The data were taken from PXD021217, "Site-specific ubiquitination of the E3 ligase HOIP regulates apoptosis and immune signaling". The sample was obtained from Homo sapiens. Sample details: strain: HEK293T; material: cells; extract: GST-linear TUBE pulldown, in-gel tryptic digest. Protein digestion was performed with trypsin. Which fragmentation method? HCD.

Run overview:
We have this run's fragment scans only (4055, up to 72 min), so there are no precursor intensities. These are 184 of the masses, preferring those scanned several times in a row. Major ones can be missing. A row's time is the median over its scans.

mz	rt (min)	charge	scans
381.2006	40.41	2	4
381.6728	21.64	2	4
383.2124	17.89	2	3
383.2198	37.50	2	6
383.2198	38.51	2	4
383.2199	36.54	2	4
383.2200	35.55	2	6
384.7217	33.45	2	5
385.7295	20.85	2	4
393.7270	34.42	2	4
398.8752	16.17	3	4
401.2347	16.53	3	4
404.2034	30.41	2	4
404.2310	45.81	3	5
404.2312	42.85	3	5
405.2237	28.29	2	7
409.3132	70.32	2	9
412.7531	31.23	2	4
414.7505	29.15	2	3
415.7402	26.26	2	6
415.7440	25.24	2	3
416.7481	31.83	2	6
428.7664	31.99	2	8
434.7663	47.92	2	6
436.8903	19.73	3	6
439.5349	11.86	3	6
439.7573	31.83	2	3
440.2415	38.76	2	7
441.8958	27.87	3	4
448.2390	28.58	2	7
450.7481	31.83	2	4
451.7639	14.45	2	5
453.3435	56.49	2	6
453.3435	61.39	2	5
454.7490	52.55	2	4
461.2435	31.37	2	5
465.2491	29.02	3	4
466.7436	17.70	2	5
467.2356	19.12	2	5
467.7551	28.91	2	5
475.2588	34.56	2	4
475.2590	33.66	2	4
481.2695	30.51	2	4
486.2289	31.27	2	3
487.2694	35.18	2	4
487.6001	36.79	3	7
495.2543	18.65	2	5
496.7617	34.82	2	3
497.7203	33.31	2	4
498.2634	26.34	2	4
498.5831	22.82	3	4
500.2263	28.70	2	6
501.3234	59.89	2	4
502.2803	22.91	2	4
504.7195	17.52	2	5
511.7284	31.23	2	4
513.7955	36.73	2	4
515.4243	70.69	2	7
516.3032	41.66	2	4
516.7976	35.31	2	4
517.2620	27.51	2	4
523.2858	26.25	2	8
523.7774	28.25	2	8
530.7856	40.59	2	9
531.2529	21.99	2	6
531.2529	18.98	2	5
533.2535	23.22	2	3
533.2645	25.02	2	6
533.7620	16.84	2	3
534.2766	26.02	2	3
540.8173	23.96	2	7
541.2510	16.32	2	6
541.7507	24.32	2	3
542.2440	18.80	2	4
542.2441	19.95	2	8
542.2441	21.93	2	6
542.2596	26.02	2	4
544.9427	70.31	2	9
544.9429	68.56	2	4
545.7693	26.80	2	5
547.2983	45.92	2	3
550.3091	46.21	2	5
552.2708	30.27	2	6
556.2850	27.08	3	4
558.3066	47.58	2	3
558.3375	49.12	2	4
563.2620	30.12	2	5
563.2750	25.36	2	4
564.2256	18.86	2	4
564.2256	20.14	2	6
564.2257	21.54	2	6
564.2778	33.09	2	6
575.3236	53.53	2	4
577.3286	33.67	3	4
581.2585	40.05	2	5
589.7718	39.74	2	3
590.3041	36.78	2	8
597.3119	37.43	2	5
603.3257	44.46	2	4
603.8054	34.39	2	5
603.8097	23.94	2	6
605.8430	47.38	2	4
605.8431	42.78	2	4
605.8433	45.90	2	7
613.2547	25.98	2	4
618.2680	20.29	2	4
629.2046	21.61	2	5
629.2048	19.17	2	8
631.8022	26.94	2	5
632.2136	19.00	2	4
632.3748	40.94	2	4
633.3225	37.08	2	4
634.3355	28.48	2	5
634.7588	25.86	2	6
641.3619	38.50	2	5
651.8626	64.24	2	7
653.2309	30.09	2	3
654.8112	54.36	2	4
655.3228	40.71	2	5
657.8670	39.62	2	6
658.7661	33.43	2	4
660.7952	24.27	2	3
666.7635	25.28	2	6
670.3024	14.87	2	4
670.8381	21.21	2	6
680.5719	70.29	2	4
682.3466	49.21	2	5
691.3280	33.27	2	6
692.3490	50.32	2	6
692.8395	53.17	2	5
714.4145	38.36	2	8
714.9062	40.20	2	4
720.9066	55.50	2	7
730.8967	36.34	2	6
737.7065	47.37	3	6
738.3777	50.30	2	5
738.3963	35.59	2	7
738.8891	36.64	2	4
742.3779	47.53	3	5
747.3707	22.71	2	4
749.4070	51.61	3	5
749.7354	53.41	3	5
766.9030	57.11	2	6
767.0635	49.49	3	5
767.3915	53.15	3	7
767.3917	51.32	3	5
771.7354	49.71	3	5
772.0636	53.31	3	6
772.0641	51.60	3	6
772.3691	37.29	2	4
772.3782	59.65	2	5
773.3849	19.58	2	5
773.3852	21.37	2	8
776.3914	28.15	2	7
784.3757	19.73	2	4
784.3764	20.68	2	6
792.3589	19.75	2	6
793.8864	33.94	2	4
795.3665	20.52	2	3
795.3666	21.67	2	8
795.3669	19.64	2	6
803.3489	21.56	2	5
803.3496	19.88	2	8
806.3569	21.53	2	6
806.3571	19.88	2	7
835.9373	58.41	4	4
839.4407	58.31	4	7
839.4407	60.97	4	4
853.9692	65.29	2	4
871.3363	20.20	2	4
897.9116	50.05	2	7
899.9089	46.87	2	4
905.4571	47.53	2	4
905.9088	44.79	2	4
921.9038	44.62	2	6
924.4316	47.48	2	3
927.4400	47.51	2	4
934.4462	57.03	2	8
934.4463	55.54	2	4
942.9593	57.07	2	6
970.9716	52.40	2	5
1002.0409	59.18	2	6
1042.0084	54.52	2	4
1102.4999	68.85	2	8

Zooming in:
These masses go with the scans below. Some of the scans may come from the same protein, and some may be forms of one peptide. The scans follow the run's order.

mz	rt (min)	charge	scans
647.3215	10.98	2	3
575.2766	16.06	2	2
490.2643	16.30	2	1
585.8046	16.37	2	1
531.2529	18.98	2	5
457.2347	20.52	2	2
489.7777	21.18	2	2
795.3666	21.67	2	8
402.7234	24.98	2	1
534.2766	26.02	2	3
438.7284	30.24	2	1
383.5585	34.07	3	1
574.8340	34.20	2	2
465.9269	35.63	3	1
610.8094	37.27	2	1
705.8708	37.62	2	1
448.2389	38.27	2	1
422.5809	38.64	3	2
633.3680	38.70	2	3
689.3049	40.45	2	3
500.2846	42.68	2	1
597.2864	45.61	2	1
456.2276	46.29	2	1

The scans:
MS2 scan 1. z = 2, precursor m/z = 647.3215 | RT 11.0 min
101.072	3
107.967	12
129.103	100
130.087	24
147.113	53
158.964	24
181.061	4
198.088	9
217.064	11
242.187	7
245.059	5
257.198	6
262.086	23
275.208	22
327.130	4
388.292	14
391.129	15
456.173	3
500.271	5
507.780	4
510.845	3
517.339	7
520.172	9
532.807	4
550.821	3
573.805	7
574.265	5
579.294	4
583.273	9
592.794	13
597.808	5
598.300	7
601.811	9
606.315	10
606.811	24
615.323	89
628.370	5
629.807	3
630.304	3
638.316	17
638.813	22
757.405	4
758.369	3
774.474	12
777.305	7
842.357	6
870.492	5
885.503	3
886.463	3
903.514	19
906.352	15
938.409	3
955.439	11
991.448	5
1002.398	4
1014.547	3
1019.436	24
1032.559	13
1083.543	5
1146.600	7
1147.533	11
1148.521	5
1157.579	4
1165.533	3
Sequence: M[+15.9949]NEEKEELKK, probability 0.99
Protein: TNFAIP3-interacting protein 1 (TNIP1, Q15025)
Fragment assignments: 129.103: y1-H2O, 130.087: y1-NH3, 147.113: y1, 198.088: b2-CH4SO, 242.187: int. LK, 245.059: b2-NH3, 257.198: y2-H2O, 262.086: b2, 275.208: y2, 327.130: b3-CH4SO, 388.292: y3, 391.129: b3, 456.173: b4-CH4SO, 500.271: int. KEEL, 507.780: y8-H2O 2+, 517.339: y4, 520.172: b4, 573.805: y9 2+, 574.265: b9 2+, 615.323: prec-CH4SO 2+, 628.370: y5-H2O, 638.316: prec-H2O 2+, 638.813: prec-NH3 2+, 774.474: y6, 777.305: b6, 842.357: b7-CH4SO, 885.503: y7-H2O, 903.514: y7, 906.352: b7, 955.439: b8-CH4SO, 991.448: a8, 1014.547: y8-H2O, 1019.436: b8, 1032.559: y8, 1146.600: y9, 1147.533: b9

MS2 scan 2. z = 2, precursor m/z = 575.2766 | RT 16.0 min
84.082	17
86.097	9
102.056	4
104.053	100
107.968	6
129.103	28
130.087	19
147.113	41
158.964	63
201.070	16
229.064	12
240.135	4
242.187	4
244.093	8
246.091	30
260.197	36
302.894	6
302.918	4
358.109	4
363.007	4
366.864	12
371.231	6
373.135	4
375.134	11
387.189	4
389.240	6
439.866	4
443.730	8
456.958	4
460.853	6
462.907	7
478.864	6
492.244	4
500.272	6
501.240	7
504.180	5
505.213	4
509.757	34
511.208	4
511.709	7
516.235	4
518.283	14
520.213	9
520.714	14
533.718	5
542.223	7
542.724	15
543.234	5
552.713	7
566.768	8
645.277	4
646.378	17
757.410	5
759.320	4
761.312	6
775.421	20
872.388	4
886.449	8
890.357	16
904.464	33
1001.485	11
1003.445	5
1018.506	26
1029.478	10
Sequence: MNEEKEELK, probability 0.99
Protein: TNFAIP3-interacting protein 1 (TNIP1, Q15025)
Fragment assignments: 84.082: immonium K-NH3, 86.097: immonium L/I, 102.056: immonium E, 104.053: immonium M, 129.103: y1-H2O, 130.087: y1-NH3, 147.113: y1, 229.064: b2-NH3, 242.187: y2-H2O, 244.093: int. NE, 246.091: b2, 260.197: y2, 358.109: b3-NH3, 371.231: y3-H2O, 373.135: int. NEE, 375.134: b3, 387.189: int. EEK, 389.240: y3, 443.730: y7-H2O 2+, 500.272: y4-H2O, 501.240: y8-NH3 2+, 504.180: b4, 509.757: y8 2+, 516.235: int. EEKE, 518.283: y4, 566.768: prec-NH3 2+, 646.378: y5, 757.410: y6-H2O, 761.312: b6, 775.421: y6, 886.449: y7-H2O, 890.357: b7, 904.464: y7, 1001.485: y8-NH3, 1003.445: b8, 1018.506: y8

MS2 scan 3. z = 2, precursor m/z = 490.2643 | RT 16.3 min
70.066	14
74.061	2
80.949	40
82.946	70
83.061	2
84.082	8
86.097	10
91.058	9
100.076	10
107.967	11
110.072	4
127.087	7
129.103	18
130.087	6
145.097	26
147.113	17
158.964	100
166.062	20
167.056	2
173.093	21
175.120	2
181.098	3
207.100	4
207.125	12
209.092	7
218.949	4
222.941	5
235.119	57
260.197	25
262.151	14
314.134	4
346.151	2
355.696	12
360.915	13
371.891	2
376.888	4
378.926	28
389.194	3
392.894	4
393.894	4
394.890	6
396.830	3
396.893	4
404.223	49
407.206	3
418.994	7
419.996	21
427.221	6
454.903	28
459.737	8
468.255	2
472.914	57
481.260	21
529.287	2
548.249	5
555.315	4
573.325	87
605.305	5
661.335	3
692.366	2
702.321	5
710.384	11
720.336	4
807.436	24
Sequence: ATPHPSELK, probability 0.99
Protein: Protein scribble homolog (SCRIB, Q14160)
Fragment assignments: 70.066: immonium P, 74.061: immonium T, 84.082: immonium K-NH3, 86.097: immonium L/I, 110.072: immonium H, 129.103: y1-H2O, 130.087: y1-NH3, 145.097: a2, 147.113: y1, 173.093: b2, 260.197: y2, 314.134: int. PSE, 355.696: y6 2+, 389.194: b4-H2O, 404.223: y7 2+, 407.206: b4, 427.221: int. PSEL, 481.260: prec-H2O 2+, 548.249: int. PHPSE, 555.315: y5-H2O, 573.325: y5, 661.335: int. PHPSEL, 702.321: b7-H2O, 710.384: y6, 720.336: b7, 807.436: y7

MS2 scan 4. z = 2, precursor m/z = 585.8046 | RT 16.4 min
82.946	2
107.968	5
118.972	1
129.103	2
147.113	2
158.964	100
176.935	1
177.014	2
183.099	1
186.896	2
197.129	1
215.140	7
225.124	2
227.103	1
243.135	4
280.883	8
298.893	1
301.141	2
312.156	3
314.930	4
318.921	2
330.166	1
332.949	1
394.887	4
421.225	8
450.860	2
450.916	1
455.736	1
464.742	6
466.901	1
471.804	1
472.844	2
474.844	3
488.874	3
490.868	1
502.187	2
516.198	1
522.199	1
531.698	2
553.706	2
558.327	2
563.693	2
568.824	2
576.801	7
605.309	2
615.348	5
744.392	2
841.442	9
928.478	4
Sequence: ELSPEGPGKEK, probability 0.99
Protein: Protein scribble homolog (SCRIB, Q14160)
Fragment assignments: 129.103: y1-H2O, 147.113: y1, 215.140: a2, 225.124: b2-H2O, 243.135: b2, 312.156: b3-H2O, 330.166: b3, 421.225: y8 2+, 455.736: y9-H2O 2+, 464.742: y9 2+, 558.327: y5, 576.801: prec-H2O 2+, 615.348: y6, 744.392: y7, 841.442: y8, 928.478: y9

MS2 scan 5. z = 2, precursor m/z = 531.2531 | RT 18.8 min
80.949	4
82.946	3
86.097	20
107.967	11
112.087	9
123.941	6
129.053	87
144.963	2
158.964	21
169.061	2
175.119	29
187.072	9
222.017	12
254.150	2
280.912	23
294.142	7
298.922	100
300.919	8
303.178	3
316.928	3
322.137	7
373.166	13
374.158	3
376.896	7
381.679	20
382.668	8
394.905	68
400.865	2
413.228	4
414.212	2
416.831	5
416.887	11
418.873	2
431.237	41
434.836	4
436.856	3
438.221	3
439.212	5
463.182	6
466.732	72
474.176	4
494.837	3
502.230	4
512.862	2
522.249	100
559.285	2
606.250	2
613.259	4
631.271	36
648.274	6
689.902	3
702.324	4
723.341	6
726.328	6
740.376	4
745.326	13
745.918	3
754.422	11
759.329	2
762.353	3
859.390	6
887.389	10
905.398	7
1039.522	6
Sequence: EGIPPDQQR and a sodium ion in place of a proton (+21.982 Da), position not fixed by the fragments, probability 0.90
Protein: Polyubiquitin-C (UBC, P0CG48) (or a close relative)
Fragment assignments: 86.097: immonium L/I, 112.087: immonium R-NH3, 169.061: b2-H2O, 175.119: y1, 187.072: b2, 303.178: y2, 373.166: y6-NH3 2+, 381.679: y6 2+, 413.228: y3-H2O, 414.212: y3-NH3, 431.237: y3, 438.221: y7 2+, 466.732: y8 2+, 522.249: prec-H2O 2+, 613.259: b6-H2O, 631.271: b6, 648.274: y5-NH3, 745.326: y6-NH3, 759.329: b7, 762.353: y6, 859.390: a8, 887.389: b8

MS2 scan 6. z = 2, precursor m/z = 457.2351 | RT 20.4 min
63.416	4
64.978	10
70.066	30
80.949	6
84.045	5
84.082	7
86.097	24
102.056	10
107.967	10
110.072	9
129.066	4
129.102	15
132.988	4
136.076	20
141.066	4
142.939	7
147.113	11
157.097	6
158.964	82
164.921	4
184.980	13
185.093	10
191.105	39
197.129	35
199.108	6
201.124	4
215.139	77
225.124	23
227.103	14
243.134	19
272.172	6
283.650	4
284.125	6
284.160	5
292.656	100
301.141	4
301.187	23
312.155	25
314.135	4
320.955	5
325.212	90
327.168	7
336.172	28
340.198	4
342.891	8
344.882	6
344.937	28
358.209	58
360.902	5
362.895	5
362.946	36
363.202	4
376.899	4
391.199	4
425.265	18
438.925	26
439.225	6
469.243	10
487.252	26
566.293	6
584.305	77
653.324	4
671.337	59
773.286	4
Against scan 4, the neutral mass is about 257.14 Da lighter. Shared peaks include that scan's b2 and y1. Moved by the same mass, divided by the ion's charge: that scan's y5 to 301.187 (y3 here), y6 to 358.209 (y4 here), y7 to 487.252 (y5 here), y8 to 584.305 (y6 here), y8 2+ to 292.656 (y6 2+ here).
Sequence: ELSPEGPGK, probability 0.99
Protein: Protein scribble homolog (SCRIB, Q14160)
Fragment assignments: 70.066: immonium P, 84.045: immonium E-H2O, 84.082: immonium K-NH3, 86.097: immonium L/I, 102.056: a1, 129.102: y1-H2O, 147.113: y1, 157.097: int. SP-CO, 185.093: int. SP, 199.108: int. PE-CO, 201.124: int. LS, 215.139: a2, 225.124: b2-H2O, 227.103: int. PE, 243.134: b2, 283.650: y6-H2O 2+, 284.125: int. PEG, 284.160: y3-NH3, 292.656: y6 2+, 301.187: y3, 312.155: b3-H2O, 314.135: int. SPE, 327.168: y7-H2O 2+, 336.172: y7 2+, 340.198: y4-H2O, 358.209: y4, 469.243: y5-H2O, 487.252: y5, 566.293: y6-H2O, 584.305: y6, 653.324: y7-H2O, 671.337: y7

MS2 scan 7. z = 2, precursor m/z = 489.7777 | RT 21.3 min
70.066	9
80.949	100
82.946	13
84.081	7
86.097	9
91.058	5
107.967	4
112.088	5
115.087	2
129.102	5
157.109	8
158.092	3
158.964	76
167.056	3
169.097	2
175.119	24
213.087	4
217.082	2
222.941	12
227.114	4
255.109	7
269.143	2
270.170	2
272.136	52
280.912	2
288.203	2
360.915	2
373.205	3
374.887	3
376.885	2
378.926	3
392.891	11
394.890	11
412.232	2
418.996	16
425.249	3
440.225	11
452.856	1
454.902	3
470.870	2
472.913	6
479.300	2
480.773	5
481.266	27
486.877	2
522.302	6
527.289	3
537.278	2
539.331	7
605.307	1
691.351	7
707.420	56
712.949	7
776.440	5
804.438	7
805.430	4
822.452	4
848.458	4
Sequence: RDPAPPGLR, probability 0.99
Protein: Protein scribble homolog (SCRIB, Q14160)
Fragment assignments: 70.066: immonium P, 86.097: immonium L/I, 112.088: immonium R-NH3, 157.109: y1-H2O, 158.092: y1-NH3, 169.097: int. PA, 175.119: y1, 213.087: int. DP, 255.109: b2-NH3, 269.143: b5 2+, 270.170: y5 2+, 272.136: b2, 288.203: y2, 412.232: a4, 425.249: y4-NH3, 440.225: b4, 480.773: prec-H2O 2+, 481.266: prec-NH3 2+, 522.302: y5-NH3, 537.278: b5, 539.331: y5, 691.351: b7, 707.420: y7, 776.440: a8, 804.438: b8, 822.452: y8

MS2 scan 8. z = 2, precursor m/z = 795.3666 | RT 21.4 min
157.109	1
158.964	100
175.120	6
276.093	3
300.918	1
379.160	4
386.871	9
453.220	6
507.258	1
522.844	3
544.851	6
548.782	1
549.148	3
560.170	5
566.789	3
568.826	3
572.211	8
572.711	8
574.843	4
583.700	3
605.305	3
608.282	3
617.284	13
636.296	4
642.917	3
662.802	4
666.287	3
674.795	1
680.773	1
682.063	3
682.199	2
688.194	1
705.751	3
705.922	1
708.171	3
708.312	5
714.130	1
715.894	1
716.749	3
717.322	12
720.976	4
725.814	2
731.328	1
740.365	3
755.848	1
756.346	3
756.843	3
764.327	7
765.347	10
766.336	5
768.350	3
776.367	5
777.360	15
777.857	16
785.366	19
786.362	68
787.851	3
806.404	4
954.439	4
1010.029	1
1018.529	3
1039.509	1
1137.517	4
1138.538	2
Sequence: unidentified

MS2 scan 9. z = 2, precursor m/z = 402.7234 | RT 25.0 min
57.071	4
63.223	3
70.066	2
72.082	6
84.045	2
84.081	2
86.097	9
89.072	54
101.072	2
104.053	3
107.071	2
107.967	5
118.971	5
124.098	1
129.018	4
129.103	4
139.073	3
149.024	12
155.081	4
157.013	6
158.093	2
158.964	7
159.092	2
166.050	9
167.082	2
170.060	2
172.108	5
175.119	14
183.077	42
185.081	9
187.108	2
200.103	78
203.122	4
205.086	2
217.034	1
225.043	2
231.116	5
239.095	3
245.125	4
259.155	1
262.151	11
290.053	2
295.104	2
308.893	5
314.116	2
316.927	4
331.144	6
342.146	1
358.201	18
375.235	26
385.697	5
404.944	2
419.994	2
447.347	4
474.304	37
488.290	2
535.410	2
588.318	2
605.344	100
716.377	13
Sequence: AQMVLSR, probability 0.99
Protein: Protein scribble homolog (SCRIB, Q14160)
Fragment assignments: 72.082: immonium V, 84.045: immonium Q-NH3, 86.097: immonium L/I, 101.072: immonium Q, 104.053: immonium M, 158.093: y1-NH3, 172.108: a2, 175.119: y1, 183.077: b2-NH3, 200.103: b2, 203.122: int. MV-CO, 231.116: int. MV, 245.125: y2-NH3, 262.151: y2, 314.116: b3-NH3, 331.144: b3, 358.201: y6-H2O 2+, 375.235: y3, 474.304: y4, 588.318: y5-NH3, 605.344: y5, 716.377: y6-NH3

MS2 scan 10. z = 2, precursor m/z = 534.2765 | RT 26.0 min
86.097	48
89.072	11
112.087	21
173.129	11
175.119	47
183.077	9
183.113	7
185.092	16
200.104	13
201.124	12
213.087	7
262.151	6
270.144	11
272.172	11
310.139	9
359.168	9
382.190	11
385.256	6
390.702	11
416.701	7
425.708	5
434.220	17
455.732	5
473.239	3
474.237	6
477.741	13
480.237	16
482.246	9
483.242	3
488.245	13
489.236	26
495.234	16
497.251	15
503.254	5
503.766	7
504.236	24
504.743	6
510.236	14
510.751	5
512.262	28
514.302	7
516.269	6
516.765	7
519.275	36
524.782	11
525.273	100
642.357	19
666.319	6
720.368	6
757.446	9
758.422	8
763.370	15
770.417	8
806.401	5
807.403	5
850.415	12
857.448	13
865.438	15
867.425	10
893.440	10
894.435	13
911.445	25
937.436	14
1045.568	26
Sequence: SLKEEGVQR with a sodium ion in place of a proton (+21.982 Da); the site is not settled, probability 0.90
Protein: Alpha-taxilin (TXLNA, P40222)
Fragment assignments: 86.097: immonium L/I, 112.087: immonium R-NH3, 173.129: a2, 175.119: y1, 183.113: b2-H2O, 201.124: b2, 425.708: y7-NH3 2+, 434.220: y7 2+, 480.237: b4, 482.246: y8-NH3 2+, 525.273: prec-H2O 2+, 666.319: b6, 850.415: y7-NH3, 865.438: a8, 867.425: y7, 893.440: b8

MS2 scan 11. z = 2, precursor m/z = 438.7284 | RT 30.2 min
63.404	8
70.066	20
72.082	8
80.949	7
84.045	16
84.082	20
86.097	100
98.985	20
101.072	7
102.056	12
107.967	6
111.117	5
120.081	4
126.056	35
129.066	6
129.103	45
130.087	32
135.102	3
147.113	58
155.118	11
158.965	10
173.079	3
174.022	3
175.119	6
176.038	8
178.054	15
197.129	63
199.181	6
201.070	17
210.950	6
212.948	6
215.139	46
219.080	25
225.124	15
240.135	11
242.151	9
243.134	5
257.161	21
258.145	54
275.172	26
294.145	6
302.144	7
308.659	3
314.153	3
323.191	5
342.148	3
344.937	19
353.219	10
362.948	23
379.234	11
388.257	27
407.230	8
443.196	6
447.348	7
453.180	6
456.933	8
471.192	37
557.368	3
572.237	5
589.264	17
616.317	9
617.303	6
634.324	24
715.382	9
Sequence: ELMDLQK, probability 0.90
Protein: Ryanodine receptor 2 (RYR2, Q92736)
Fragment assignments: 84.045: immonium E-H2O, 84.082: immonium K-NH3, 86.097: immonium L/I, 101.072: immonium Q, 102.056: a1, 129.103: y1-H2O, 130.087: y1-NH3, 147.113: y1, 215.139: a2, 225.124: b2-H2O, 242.151: int. LQ, 243.134: b2, 257.161: y2-H2O, 258.145: y2-NH3, 275.172: y2, 308.659: y5-H2O 2+, 388.257: y3, 471.192: b4-H2O, 616.317: y5-H2O, 617.303: y5-NH3, 634.324: y5

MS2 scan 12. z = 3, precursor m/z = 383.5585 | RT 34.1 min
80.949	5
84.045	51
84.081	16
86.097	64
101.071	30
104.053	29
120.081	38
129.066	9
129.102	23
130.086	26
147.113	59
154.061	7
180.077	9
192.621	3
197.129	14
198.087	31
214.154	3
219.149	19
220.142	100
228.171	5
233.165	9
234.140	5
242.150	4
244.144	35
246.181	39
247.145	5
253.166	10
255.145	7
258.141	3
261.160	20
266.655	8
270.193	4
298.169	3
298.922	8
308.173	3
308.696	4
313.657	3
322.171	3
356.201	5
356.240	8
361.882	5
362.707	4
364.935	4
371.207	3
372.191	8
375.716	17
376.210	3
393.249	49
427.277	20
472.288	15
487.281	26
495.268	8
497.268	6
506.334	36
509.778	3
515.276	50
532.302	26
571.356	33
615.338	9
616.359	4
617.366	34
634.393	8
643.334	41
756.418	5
Sequence: LRGGMQIFVK, probability 0.99
Protein: Polyubiquitin-C (UBC, P0CG48) (or a close relative)
Fragment assignments: 84.045: immonium Q-NH3, 84.081: immonium K-NH3, 86.097: immonium L/I, 101.071: immonium Q, 104.053: immonium M, 120.081: immonium F, 129.102: y1-H2O, 130.086: y1-NH3, 147.113: y1, 192.621: b4 2+, 197.129: y3 2+, 214.154: int. QI-CO, 219.149: int. FV-CO, 228.171: y2-H2O, 233.165: int. IF-CO, 242.150: int. QI, 246.181: y2, 247.145: int. FV, 253.166: b2-NH3, 258.141: b5 2+, 261.160: int. IF, 270.193: b2, 313.657: b6-NH3 2+, 322.171: b6 2+, 393.249: y3, 487.281: a5, 497.268: b5-H2O, 506.334: y4, 509.778: y9-NH3 2+, 515.276: b5, 615.338: a6, 617.366: y5-NH3, 634.393: y5, 643.334: b6, 756.418: b7

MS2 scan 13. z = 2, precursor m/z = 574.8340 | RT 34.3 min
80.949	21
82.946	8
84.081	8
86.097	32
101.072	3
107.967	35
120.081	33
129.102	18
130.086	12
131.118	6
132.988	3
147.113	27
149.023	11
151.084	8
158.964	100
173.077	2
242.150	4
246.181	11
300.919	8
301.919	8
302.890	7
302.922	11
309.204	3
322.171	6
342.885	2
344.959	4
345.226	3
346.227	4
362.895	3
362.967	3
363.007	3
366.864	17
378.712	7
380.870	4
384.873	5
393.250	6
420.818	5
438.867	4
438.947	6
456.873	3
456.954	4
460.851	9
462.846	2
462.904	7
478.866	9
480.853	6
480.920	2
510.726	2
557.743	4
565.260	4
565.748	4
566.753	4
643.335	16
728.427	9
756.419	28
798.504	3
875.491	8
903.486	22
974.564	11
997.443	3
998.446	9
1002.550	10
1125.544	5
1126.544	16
The same neutral mass as scan 12, in a different charge state and at about the same time. Shared peaks include scan 12's b6, b6 2+, b7, y1, y2 and y3.
Sequence: LRGGMQIFVK, probability 0.90
Protein: Polyubiquitin-C (UBC, P0CG48) (or a close relative)
Fragment assignments: 84.081: immonium K-NH3, 86.097: immonium L/I, 101.072: immonium Q, 120.081: immonium F, 129.102: y1-H2O, 130.086: y1-NH3, 147.113: y1, 246.181: y2, 309.204: b3-H2O, 322.171: b6 2+, 378.712: b7 2+, 393.250: y3, 643.335: b6, 728.427: a7, 756.419: b7, 875.491: a8, 903.486: b8, 974.564: a9, 1002.550: b9

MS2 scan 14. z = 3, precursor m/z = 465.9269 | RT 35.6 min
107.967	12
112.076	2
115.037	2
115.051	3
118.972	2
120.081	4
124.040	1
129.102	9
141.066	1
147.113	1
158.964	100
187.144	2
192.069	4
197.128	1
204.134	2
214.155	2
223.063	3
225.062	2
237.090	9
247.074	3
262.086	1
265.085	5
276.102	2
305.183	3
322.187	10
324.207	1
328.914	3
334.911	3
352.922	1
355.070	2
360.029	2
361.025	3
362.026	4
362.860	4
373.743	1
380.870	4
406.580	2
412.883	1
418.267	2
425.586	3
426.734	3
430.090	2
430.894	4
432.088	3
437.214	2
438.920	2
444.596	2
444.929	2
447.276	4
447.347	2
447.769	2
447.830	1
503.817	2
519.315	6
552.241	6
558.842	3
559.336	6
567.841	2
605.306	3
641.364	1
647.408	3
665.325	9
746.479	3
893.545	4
Sequence: GGM[+15.9949]QIFVKTLTGK, probability 0.99
Protein: Polyubiquitin-C (UBC, P0CG48) (or a close relative)
Fragment assignments: 115.051: b2, 120.081: immonium F, 129.102: y1-H2O, 147.113: y1, 204.134: y2, 262.086: b3, 305.183: y3, 324.207: y6 2+, 373.743: y7 2+, 418.267: y4, 444.596: prec-CH4SO 3+, 444.929: prec-CH4SO 3+ 13C, 447.276: y8 2+, 503.817: y9 2+, 519.315: y5, 558.842: y10-H2O 2+, 559.336: y10-NH3 2+, 567.841: y10 2+, 641.364: y11 2+, 647.408: y6, 746.479: y7, 893.545: y8

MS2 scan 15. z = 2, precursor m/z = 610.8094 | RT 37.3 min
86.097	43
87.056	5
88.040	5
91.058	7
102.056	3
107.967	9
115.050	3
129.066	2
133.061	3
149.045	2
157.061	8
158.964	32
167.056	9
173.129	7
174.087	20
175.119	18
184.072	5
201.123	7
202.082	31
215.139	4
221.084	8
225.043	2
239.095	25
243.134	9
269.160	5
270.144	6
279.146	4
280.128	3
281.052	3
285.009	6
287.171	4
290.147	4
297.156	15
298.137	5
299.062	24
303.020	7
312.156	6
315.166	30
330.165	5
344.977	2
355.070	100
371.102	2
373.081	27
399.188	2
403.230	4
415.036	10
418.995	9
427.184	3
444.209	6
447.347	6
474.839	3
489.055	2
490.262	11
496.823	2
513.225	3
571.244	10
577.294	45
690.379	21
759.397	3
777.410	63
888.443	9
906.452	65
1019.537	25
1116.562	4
Sequence: NSLESISSIDR, probability 0.99
Protein: Protein scribble homolog (SCRIB, Q14160)
Fragment assignments: 86.097: immonium L/I, 87.056: a1, 88.040: immonium D, 102.056: immonium E, 173.129: int. SL-CO, 174.087: a2, 175.119: y1, 184.072: b2-H2O, 201.123: int. SL, 202.082: b2, 215.139: int. LE-CO, 243.134: int. LE, 287.171: a3, 290.147: y2, 297.156: b3-H2O, 298.137: b3-NH3, 312.156: int. SLE-H2O, 315.166: b3, 330.165: int. SLE, 403.230: y3, 427.184: b4-NH3, 444.209: b4, 490.262: y4, 513.225: b5-H2O, 577.294: y5, 690.379: y6, 759.397: y7-H2O, 777.410: y7, 888.443: y8-H2O, 906.452: y8, 1019.537: y9

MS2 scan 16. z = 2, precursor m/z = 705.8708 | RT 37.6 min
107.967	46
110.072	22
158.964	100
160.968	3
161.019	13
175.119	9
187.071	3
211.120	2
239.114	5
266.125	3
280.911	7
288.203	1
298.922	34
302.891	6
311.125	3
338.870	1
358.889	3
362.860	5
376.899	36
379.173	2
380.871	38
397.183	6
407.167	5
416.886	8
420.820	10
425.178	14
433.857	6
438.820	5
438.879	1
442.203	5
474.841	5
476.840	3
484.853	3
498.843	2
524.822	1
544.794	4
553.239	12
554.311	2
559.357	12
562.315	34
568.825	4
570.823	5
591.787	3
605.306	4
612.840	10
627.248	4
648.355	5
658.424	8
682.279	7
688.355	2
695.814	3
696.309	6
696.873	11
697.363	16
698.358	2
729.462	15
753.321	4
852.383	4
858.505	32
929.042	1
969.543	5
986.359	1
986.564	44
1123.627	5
Sequence: DATHQEAVSALLR, probability 0.99
Protein: Protein scribble homolog (SCRIB, Q14160)
Fragment assignments: 110.072: immonium H, 175.119: y1, 187.071: b2, 211.120: int. TH-CO, 239.114: int. TH, 266.125: int. HQ, 288.203: y2, 397.183: a4, 407.167: b4-H2O, 425.178: b4, 553.239: b5, 559.357: y5, 562.315: y10 2+, 612.840: y11 2+, 648.355: y12 2+, 658.424: y6, 682.279: b6, 697.363: prec-NH3 2+, 729.462: y7, 753.321: b7, 852.383: b8, 858.505: y8, 969.543: y9-NH3, 986.564: y9, 1123.627: y10

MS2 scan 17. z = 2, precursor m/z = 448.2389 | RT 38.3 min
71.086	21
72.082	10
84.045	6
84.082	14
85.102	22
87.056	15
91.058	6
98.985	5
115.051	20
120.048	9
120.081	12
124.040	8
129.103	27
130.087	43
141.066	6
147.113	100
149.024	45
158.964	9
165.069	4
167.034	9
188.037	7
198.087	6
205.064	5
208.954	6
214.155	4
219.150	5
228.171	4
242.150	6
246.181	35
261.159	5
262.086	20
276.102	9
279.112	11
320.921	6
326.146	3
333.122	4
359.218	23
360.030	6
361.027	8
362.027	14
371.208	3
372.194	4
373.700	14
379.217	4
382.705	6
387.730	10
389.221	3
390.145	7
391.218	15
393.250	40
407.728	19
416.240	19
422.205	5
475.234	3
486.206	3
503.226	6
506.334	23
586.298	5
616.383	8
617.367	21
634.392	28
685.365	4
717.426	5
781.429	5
Relative to scan 14, the neutral mass is about 500.30 Da lighter. The peaks in common include that scan's b2, b3 and y1. Moved by the same mass, divided by the ion's charge: scan 14's y7 to 246.181 (y2 here), y8 to 393.250 (y3 here), y11 2+ to 391.218 (y6 2+ here).
Sequence: GGM[+15.9949]QIFVK, probability 0.99
Protein: Polyubiquitin-C (UBC, P0CG48) (or a close relative)
Fragment assignments: 72.082: immonium V, 84.045: immonium Q-NH3, 84.082: immonium K-NH3, 87.056: a2, 115.051: b2, 120.081: immonium F, 129.103: y1-H2O, 130.087: y1-NH3, 147.113: y1, 198.087: b3-CH4SO, 205.064: int. GM[+15.9949], 214.155: int. QI-CO, 228.171: y2-H2O, 242.150: int. QI, 246.181: y2, 261.159: int. IF, 262.086: b3, 276.102: int. M[+15.9949]Q, 326.146: b4-CH4SO, 333.122: int. GM[+15.9949]Q, 359.218: y6-CH4SO 2+, 382.705: y6-NH3 2+, 389.221: int. QIF, 390.145: b4, 391.218: y6 2+, 393.250: y3, 416.240: prec-CH4SO 2+, 475.234: a5, 486.206: b5-NH3, 503.226: b5, 506.334: y4, 586.298: b6-CH4SO, 617.367: y5-NH3, 634.392: y5, 685.365: b7-CH4SO, 717.426: y6-CH4SO, 781.429: y6

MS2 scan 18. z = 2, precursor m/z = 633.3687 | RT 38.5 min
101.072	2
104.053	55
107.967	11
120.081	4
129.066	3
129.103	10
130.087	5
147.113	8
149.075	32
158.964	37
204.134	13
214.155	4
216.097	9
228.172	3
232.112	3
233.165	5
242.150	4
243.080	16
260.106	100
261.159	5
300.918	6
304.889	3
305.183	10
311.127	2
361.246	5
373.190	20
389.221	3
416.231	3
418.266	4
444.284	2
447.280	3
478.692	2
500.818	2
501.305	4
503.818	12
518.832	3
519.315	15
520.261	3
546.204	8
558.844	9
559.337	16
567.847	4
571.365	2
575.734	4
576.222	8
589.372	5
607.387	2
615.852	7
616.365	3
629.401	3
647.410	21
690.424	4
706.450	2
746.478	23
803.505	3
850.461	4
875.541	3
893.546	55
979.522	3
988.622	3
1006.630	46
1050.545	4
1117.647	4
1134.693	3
Compared with scan 14, this peptide measures about 130.04 Da lighter. Shared peaks include that scan's y4, y5, y6, y7, y8, y8 2+, y9 2+ and y10 2+.
Sequence: MQIFVKTLTGK, probability 0.99
Protein: Polyubiquitin-C (UBC, P0CG48) (or a close relative)
Fragment assignments: 101.072: immonium Q, 104.053: immonium M, 120.081: immonium F, 129.103: y1-H2O, 130.087: y1-NH3, 147.113: y1, 204.134: y2, 214.155: int. QI-CO, 228.172: int. VK, 232.112: a2, 233.165: int. IF-CO, 242.150: int. QI, 243.080: b2-NH3, 260.106: b2, 261.159: int. IF, 305.183: y3, 373.190: b3, 389.221: int. QIF, 418.266: y4, 444.284: int. KTLT, 447.280: y8 2+, 501.305: y5-H2O, 503.818: y9 2+, 519.315: y5, 520.261: b4, 558.844: y10-H2O 2+, 559.337: y10-NH3 2+, 567.847: y10 2+, 629.401: y6-H2O, 647.410: y6, 746.478: y7, 875.541: y8-H2O, 893.546: y8, 988.622: y9-H2O, 1006.630: y9, 1134.693: y10

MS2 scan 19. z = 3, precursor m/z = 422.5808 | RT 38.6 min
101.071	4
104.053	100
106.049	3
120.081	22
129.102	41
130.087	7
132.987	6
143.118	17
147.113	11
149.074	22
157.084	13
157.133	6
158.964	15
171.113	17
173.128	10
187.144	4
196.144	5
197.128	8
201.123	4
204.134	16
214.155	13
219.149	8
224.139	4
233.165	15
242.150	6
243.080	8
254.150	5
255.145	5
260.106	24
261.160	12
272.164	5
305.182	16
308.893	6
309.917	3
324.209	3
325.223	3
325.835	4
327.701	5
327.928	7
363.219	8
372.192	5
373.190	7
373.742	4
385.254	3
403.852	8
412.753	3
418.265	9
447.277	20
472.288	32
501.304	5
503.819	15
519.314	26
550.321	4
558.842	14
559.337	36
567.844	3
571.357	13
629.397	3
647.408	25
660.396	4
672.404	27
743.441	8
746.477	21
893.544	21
The same neutral mass as scan 18, at another charge and at about the same time. Shared peaks include that scan's y4, y5, y6, y7, y8, y8 2+, y9 2+ and y10 2+.
Sequence: MQIFVKTLTGK, probability 0.99
Protein: Polyubiquitin-C (UBC, P0CG48) (or a close relative)
Fragment assignments: 101.071: immonium Q, 104.053: immonium M, 120.081: immonium F, 129.102: y1-H2O, 130.087: y1-NH3, 147.113: y1, 201.123: y4-NH3 2+, 204.134: y2, 214.155: int. QI-CO, 233.165: int. IF-CO, 242.150: int. QI, 243.080: b2-NH3, 260.106: b2, 261.160: int. IF, 305.182: y3, 324.209: y6 2+, 373.190: b3, 373.742: y7 2+, 418.265: y4, 447.277: y8 2+, 501.304: y5-H2O, 503.819: y9 2+, 519.314: y5, 558.842: y10-H2O 2+, 559.337: y10-NH3 2+, 567.844: y10 2+, 629.397: y6-H2O, 647.408: y6, 746.477: y7, 893.544: y8
Probably co-isolated: VATVSLPR, 2+, precursor 421.76. Ions: 171.113: b2, 385.254: y3, 472.288: y4, 571.357: y5, 672.404: y6, 743.441: y7

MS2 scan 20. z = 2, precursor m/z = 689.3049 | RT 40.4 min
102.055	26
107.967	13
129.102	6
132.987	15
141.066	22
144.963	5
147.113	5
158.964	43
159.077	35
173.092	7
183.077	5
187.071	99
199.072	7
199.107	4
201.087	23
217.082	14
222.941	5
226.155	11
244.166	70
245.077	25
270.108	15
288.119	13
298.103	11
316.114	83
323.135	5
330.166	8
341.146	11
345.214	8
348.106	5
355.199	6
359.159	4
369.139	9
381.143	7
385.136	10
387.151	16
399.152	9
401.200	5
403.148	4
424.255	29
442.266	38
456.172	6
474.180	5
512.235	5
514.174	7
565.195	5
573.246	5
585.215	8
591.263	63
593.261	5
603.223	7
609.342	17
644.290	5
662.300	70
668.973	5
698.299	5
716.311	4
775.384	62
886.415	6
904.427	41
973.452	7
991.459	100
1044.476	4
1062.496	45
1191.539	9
Sequence: ADEASELAC[+45.9877]PTPK, probability 0.90
Protein: Fatty acid synthase (FASN, P49327)
Fragment assignments: 102.055: immonium E, 129.102: y1-H2O, 147.113: y1, 159.077: a2, 173.092: int. EA-CO, 183.077: int. EA-H2O, 187.071: b2, 199.072: int. SE-H2O, 199.107: int. PT, 201.087: int. EA, 217.082: int. SE, 226.155: y2-H2O, 244.166: y2, 245.077: int. DE, 288.119: a3, 298.103: b3-H2O, 316.114: b3, 330.166: int. SEL, 345.214: y3, 348.106: int. C[+45.9877]PT, 359.159: a4, 369.139: b4-H2O, 387.151: b4, 401.200: int. ASEL, 403.148: int. DEAS, 424.255: y4-H2O, 442.266: y4, 456.172: b5-H2O, 474.180: b5, 585.215: b6-H2O, 591.263: y5, 603.223: b6, 644.290: y6-H2O, 662.300: y6, 698.299: b7-H2O, 716.311: b7, 775.384: y7, 886.415: y8-H2O, 904.427: y8, 973.452: y9-H2O, 991.459: y9, 1044.476: y10-H2O, 1062.496: y10, 1191.539: y11

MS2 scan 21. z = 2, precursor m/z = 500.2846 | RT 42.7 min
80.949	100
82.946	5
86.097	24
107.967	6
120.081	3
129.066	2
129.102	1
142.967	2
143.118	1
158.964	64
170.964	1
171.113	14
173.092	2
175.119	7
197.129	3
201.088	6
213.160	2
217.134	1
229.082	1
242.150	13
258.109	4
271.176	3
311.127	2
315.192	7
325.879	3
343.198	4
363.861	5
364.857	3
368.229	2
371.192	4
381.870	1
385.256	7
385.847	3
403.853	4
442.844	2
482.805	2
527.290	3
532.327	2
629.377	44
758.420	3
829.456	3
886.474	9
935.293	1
Sequence: LGAEPFPLR, probability 0.99
Protein: TRPM8 channel-associated factor 1 (TCAF1, Q9Y4C2)
Fragment assignments: 86.097: immonium L/I, 120.081: immonium F, 143.118: a2, 171.113: b2, 175.119: y1, 242.150: b3, 258.109: int. GAE, 271.176: y2-NH3, 315.192: y5 2+, 343.198: a4, 368.229: y3-NH3, 371.192: b4, 385.256: y3, 532.327: y4, 629.377: y5, 758.420: y6, 829.456: y7, 886.474: y8

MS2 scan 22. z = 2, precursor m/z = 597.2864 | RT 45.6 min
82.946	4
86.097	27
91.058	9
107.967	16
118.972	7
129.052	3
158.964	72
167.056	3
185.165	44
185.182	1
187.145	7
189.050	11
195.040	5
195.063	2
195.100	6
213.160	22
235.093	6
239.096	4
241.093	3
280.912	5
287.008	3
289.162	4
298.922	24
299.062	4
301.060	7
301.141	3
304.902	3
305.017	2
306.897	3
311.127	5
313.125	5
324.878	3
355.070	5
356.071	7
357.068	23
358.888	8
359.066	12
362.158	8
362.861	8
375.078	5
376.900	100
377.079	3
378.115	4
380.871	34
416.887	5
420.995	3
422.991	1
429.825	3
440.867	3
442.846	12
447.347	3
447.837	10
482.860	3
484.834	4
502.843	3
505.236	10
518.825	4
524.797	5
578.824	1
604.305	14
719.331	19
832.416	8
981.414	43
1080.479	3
Sequence: LVC[+45.9877]LDVSENR, probability 0.90
Protein: Protein scribble homolog (SCRIB, Q14160)
Fragment assignments: 86.097: immonium L/I, 185.165: a2, 213.160: b2, 289.162: y2, 362.158: b3, 378.115: int. C[+45.9877]LD, 505.236: y4, 604.305: y5, 719.331: y6, 832.416: y7, 981.414: y8, 1080.479: y9

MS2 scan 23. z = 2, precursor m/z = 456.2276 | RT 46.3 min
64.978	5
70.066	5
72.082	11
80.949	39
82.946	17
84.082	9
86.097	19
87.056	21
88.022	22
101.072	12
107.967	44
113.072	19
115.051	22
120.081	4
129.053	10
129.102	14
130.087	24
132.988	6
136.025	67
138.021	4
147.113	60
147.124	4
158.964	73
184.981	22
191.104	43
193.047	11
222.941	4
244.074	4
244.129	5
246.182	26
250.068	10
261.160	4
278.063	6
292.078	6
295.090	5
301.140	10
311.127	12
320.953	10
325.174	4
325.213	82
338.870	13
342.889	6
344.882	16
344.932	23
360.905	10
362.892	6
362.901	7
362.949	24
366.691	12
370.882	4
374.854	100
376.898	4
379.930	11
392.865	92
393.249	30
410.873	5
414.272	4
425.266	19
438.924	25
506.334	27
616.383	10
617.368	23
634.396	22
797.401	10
Sequence: C[+45.9877]QLQFVK, probability 0.90
Protein: Microtubule cross-linking factor 3 (MTCL3, Q5TF21)
Fragment assignments: 72.082: immonium V, 84.082: immonium K-NH3, 86.097: immonium L/I, 101.072: immonium Q, 120.081: immonium F, 129.102: y1-H2O, 130.087: y1-NH3, 147.113: y1, 246.182: y2, 250.068: a2, 261.160: y4 2+, 278.063: b2, 393.249: y3, 617.368: y5-NH3, 634.396: y5

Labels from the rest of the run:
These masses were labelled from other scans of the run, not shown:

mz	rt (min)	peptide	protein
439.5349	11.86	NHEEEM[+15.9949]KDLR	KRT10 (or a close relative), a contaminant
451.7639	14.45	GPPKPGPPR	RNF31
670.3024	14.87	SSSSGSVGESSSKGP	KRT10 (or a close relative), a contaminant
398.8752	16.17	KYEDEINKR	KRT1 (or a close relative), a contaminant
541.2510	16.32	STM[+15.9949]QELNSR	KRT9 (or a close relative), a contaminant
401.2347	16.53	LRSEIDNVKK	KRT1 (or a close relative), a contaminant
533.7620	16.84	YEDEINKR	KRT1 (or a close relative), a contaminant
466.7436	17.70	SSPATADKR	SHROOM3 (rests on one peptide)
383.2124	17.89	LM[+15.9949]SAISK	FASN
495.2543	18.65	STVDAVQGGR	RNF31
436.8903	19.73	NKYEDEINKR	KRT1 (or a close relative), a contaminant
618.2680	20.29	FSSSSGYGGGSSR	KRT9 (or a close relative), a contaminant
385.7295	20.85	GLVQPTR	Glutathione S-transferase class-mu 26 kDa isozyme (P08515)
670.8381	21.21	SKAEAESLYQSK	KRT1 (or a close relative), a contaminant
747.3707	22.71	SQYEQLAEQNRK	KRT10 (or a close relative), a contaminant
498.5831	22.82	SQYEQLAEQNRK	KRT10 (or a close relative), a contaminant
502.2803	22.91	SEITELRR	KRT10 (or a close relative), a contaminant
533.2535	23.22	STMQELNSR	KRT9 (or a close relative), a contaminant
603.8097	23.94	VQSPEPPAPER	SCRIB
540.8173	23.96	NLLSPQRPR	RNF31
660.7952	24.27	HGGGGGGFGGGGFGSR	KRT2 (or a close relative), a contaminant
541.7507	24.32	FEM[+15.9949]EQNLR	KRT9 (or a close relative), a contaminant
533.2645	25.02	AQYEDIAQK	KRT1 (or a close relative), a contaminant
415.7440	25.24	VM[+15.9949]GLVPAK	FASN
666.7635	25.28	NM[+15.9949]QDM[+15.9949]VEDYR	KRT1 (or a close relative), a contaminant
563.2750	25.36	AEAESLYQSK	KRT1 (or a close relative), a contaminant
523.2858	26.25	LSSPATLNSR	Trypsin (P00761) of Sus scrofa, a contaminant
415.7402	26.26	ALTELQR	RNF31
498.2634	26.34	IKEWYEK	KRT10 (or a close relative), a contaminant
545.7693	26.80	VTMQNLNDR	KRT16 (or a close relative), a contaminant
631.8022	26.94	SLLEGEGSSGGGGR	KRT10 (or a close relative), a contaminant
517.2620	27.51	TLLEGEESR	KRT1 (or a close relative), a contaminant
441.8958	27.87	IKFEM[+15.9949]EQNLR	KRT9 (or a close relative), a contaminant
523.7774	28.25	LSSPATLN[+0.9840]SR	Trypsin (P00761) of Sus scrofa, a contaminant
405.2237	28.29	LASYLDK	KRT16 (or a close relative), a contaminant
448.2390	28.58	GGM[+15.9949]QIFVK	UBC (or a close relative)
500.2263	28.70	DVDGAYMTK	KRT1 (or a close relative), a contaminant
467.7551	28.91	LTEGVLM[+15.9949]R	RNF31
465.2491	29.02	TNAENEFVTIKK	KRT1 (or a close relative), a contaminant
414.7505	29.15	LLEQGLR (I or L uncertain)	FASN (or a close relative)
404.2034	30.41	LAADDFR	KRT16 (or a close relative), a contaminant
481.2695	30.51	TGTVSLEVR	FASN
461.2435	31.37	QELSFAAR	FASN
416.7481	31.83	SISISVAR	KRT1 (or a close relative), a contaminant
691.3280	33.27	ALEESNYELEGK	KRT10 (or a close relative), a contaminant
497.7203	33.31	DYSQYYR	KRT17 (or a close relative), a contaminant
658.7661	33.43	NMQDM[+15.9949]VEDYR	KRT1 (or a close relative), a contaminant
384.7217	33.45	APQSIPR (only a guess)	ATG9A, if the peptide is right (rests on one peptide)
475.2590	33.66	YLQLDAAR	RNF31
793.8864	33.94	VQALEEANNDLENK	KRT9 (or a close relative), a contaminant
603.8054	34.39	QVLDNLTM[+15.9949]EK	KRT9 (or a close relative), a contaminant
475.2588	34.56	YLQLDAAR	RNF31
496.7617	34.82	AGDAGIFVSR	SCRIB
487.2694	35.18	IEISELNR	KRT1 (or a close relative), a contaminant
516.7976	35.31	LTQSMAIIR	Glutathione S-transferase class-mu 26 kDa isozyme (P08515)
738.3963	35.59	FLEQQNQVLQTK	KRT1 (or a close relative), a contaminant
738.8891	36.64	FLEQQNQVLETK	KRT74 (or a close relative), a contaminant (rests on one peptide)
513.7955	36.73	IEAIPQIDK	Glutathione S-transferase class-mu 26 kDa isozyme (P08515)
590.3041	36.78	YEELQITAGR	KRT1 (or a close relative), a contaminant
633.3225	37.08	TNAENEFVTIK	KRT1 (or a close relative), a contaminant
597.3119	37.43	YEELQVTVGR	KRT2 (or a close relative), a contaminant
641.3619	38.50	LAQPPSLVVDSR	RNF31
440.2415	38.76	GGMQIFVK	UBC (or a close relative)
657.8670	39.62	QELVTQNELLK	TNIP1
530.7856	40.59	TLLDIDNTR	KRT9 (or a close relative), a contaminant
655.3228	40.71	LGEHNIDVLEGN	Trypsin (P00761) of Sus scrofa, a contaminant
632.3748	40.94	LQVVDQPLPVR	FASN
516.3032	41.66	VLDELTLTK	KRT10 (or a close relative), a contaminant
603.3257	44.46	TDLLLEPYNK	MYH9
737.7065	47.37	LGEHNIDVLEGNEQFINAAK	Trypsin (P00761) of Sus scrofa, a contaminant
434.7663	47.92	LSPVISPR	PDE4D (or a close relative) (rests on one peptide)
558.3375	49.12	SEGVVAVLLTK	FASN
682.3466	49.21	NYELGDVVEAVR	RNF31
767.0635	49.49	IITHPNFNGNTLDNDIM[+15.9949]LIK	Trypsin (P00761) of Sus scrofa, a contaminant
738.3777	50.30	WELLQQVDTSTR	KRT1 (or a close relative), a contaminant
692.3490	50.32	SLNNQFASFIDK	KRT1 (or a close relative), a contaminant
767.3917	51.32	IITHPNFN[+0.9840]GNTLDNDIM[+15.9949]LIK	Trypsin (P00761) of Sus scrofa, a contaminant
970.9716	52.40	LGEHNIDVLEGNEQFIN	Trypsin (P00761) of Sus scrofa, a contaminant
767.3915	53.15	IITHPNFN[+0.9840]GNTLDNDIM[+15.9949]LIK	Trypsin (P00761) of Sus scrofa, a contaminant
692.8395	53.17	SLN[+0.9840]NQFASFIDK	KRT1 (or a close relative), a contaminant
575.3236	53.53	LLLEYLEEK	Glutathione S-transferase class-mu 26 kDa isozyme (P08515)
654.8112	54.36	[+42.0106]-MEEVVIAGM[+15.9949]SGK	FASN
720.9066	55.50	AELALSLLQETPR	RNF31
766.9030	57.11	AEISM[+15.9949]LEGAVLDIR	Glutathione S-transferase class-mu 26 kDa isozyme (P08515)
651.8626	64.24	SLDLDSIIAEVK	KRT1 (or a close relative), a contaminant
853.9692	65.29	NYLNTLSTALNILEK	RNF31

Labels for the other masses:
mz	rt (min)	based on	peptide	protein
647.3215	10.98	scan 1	M[+15.9949]NEEKEELKK	TNIP1
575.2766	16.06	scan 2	MNEEKEELK	TNIP1
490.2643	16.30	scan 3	ATPHPSELK	SCRIB
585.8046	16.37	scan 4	ELSPEGPGKEK	SCRIB
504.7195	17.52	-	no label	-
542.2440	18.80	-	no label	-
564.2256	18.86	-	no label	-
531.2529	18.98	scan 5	EGIPPDQQR, carrying a sodium ion in place of a proton (+21.982 Da) at an undetermined site	UBC (or a close relative)
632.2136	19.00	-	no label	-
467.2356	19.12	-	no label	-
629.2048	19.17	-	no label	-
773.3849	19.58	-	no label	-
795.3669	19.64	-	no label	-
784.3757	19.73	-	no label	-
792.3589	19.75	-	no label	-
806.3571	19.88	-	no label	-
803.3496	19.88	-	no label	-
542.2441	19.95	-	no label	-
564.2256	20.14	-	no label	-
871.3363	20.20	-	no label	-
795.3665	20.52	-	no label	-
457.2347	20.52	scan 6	ELSPEGPGK	SCRIB
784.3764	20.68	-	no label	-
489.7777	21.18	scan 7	RDPAPPGLR	SCRIB
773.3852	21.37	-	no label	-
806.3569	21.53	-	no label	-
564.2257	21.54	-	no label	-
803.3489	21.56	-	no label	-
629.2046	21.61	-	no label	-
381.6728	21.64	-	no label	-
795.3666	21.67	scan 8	no label	-
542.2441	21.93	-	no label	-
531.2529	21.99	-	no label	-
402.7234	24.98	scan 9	AQMVLSR	SCRIB
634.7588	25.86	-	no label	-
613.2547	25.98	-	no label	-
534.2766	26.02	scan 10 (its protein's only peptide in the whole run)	SLKEEGVQR with a sodium ion in place of a proton (+21.982 Da); the site is not settled	TXLNA (rests on one peptide)
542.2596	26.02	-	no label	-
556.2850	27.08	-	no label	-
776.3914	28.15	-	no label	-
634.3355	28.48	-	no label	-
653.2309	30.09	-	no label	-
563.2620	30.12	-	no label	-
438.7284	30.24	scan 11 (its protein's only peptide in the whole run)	ELMDLQK	RYR2 (rests on one peptide)
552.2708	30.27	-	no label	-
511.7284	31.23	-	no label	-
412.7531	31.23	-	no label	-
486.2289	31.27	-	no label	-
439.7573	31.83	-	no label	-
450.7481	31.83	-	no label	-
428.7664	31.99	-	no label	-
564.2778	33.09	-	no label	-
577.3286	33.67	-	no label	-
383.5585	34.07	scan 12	LRGGMQIFVK	UBC (or a close relative)
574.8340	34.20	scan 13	LRGGMQIFVK	UBC (or a close relative)
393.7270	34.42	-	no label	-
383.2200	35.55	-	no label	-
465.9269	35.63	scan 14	GGM[+15.9949]QIFVKTLTGK	UBC (or a close relative)
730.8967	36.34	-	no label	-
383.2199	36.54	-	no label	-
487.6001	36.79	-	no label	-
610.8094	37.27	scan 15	NSLESISSIDR	SCRIB
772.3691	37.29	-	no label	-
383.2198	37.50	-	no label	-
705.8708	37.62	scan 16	DATHQEAVSALLR	SCRIB
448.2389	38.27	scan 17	GGM[+15.9949]QIFVK	UBC (or a close relative)
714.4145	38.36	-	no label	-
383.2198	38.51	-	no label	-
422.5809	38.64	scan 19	MQIFVKTLTGK	UBC (or a close relative)
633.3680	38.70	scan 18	MQIFVKTLTGK	UBC (or a close relative)
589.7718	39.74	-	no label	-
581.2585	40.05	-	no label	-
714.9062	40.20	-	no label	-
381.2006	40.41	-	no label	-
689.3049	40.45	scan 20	ADEASELAC[+45.9877]PTPK	FASN
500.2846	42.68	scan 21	LGAEPFPLR	TCAF1
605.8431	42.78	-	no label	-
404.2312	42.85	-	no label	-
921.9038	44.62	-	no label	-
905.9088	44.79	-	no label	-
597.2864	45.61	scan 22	LVC[+45.9877]LDVSENR	SCRIB
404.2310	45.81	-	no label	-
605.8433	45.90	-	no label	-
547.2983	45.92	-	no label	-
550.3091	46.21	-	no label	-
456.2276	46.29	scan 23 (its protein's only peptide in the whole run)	C[+45.9877]QLQFVK	MTCL3 (rests on one peptide)
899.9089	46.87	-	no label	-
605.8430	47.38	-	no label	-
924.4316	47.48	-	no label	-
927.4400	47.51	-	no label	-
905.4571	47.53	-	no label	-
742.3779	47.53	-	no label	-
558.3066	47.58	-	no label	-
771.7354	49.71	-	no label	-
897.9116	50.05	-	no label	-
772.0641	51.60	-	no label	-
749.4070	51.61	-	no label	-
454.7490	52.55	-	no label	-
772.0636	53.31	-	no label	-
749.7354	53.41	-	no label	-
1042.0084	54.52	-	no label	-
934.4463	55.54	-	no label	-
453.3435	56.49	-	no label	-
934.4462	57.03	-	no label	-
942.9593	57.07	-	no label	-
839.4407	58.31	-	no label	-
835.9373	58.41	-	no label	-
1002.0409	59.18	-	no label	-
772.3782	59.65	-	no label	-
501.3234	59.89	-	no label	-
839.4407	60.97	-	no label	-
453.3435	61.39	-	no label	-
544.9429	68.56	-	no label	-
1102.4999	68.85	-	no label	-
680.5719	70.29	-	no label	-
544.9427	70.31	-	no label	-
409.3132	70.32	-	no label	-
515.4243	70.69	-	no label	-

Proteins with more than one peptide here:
- Scans 1 and 2: 2 peptides of TNFAIP3-interacting protein 1 (TNIP1, Q15025). These scans cover residues 483-492 of its 636 residues.
- Scans 3, 4, 6, 7, 9, 15, 16 and 22: 8 peptides of Protein scribble homolog (SCRIB, Q14160). These scans cover residues 222-231, 474-482, 1068-1080, 1091-1099, 1219-1240 and 1516-1522 of its 1655 residues.
- Scans 5, 12, 13, 14, 17, 18 and 19: 5 peptides of Polyubiquitin-C (UBC, P0CG48). These scans cover residues 1-11, 34-42 and 73-87 of its 685 residues. Each could also come from a close relative.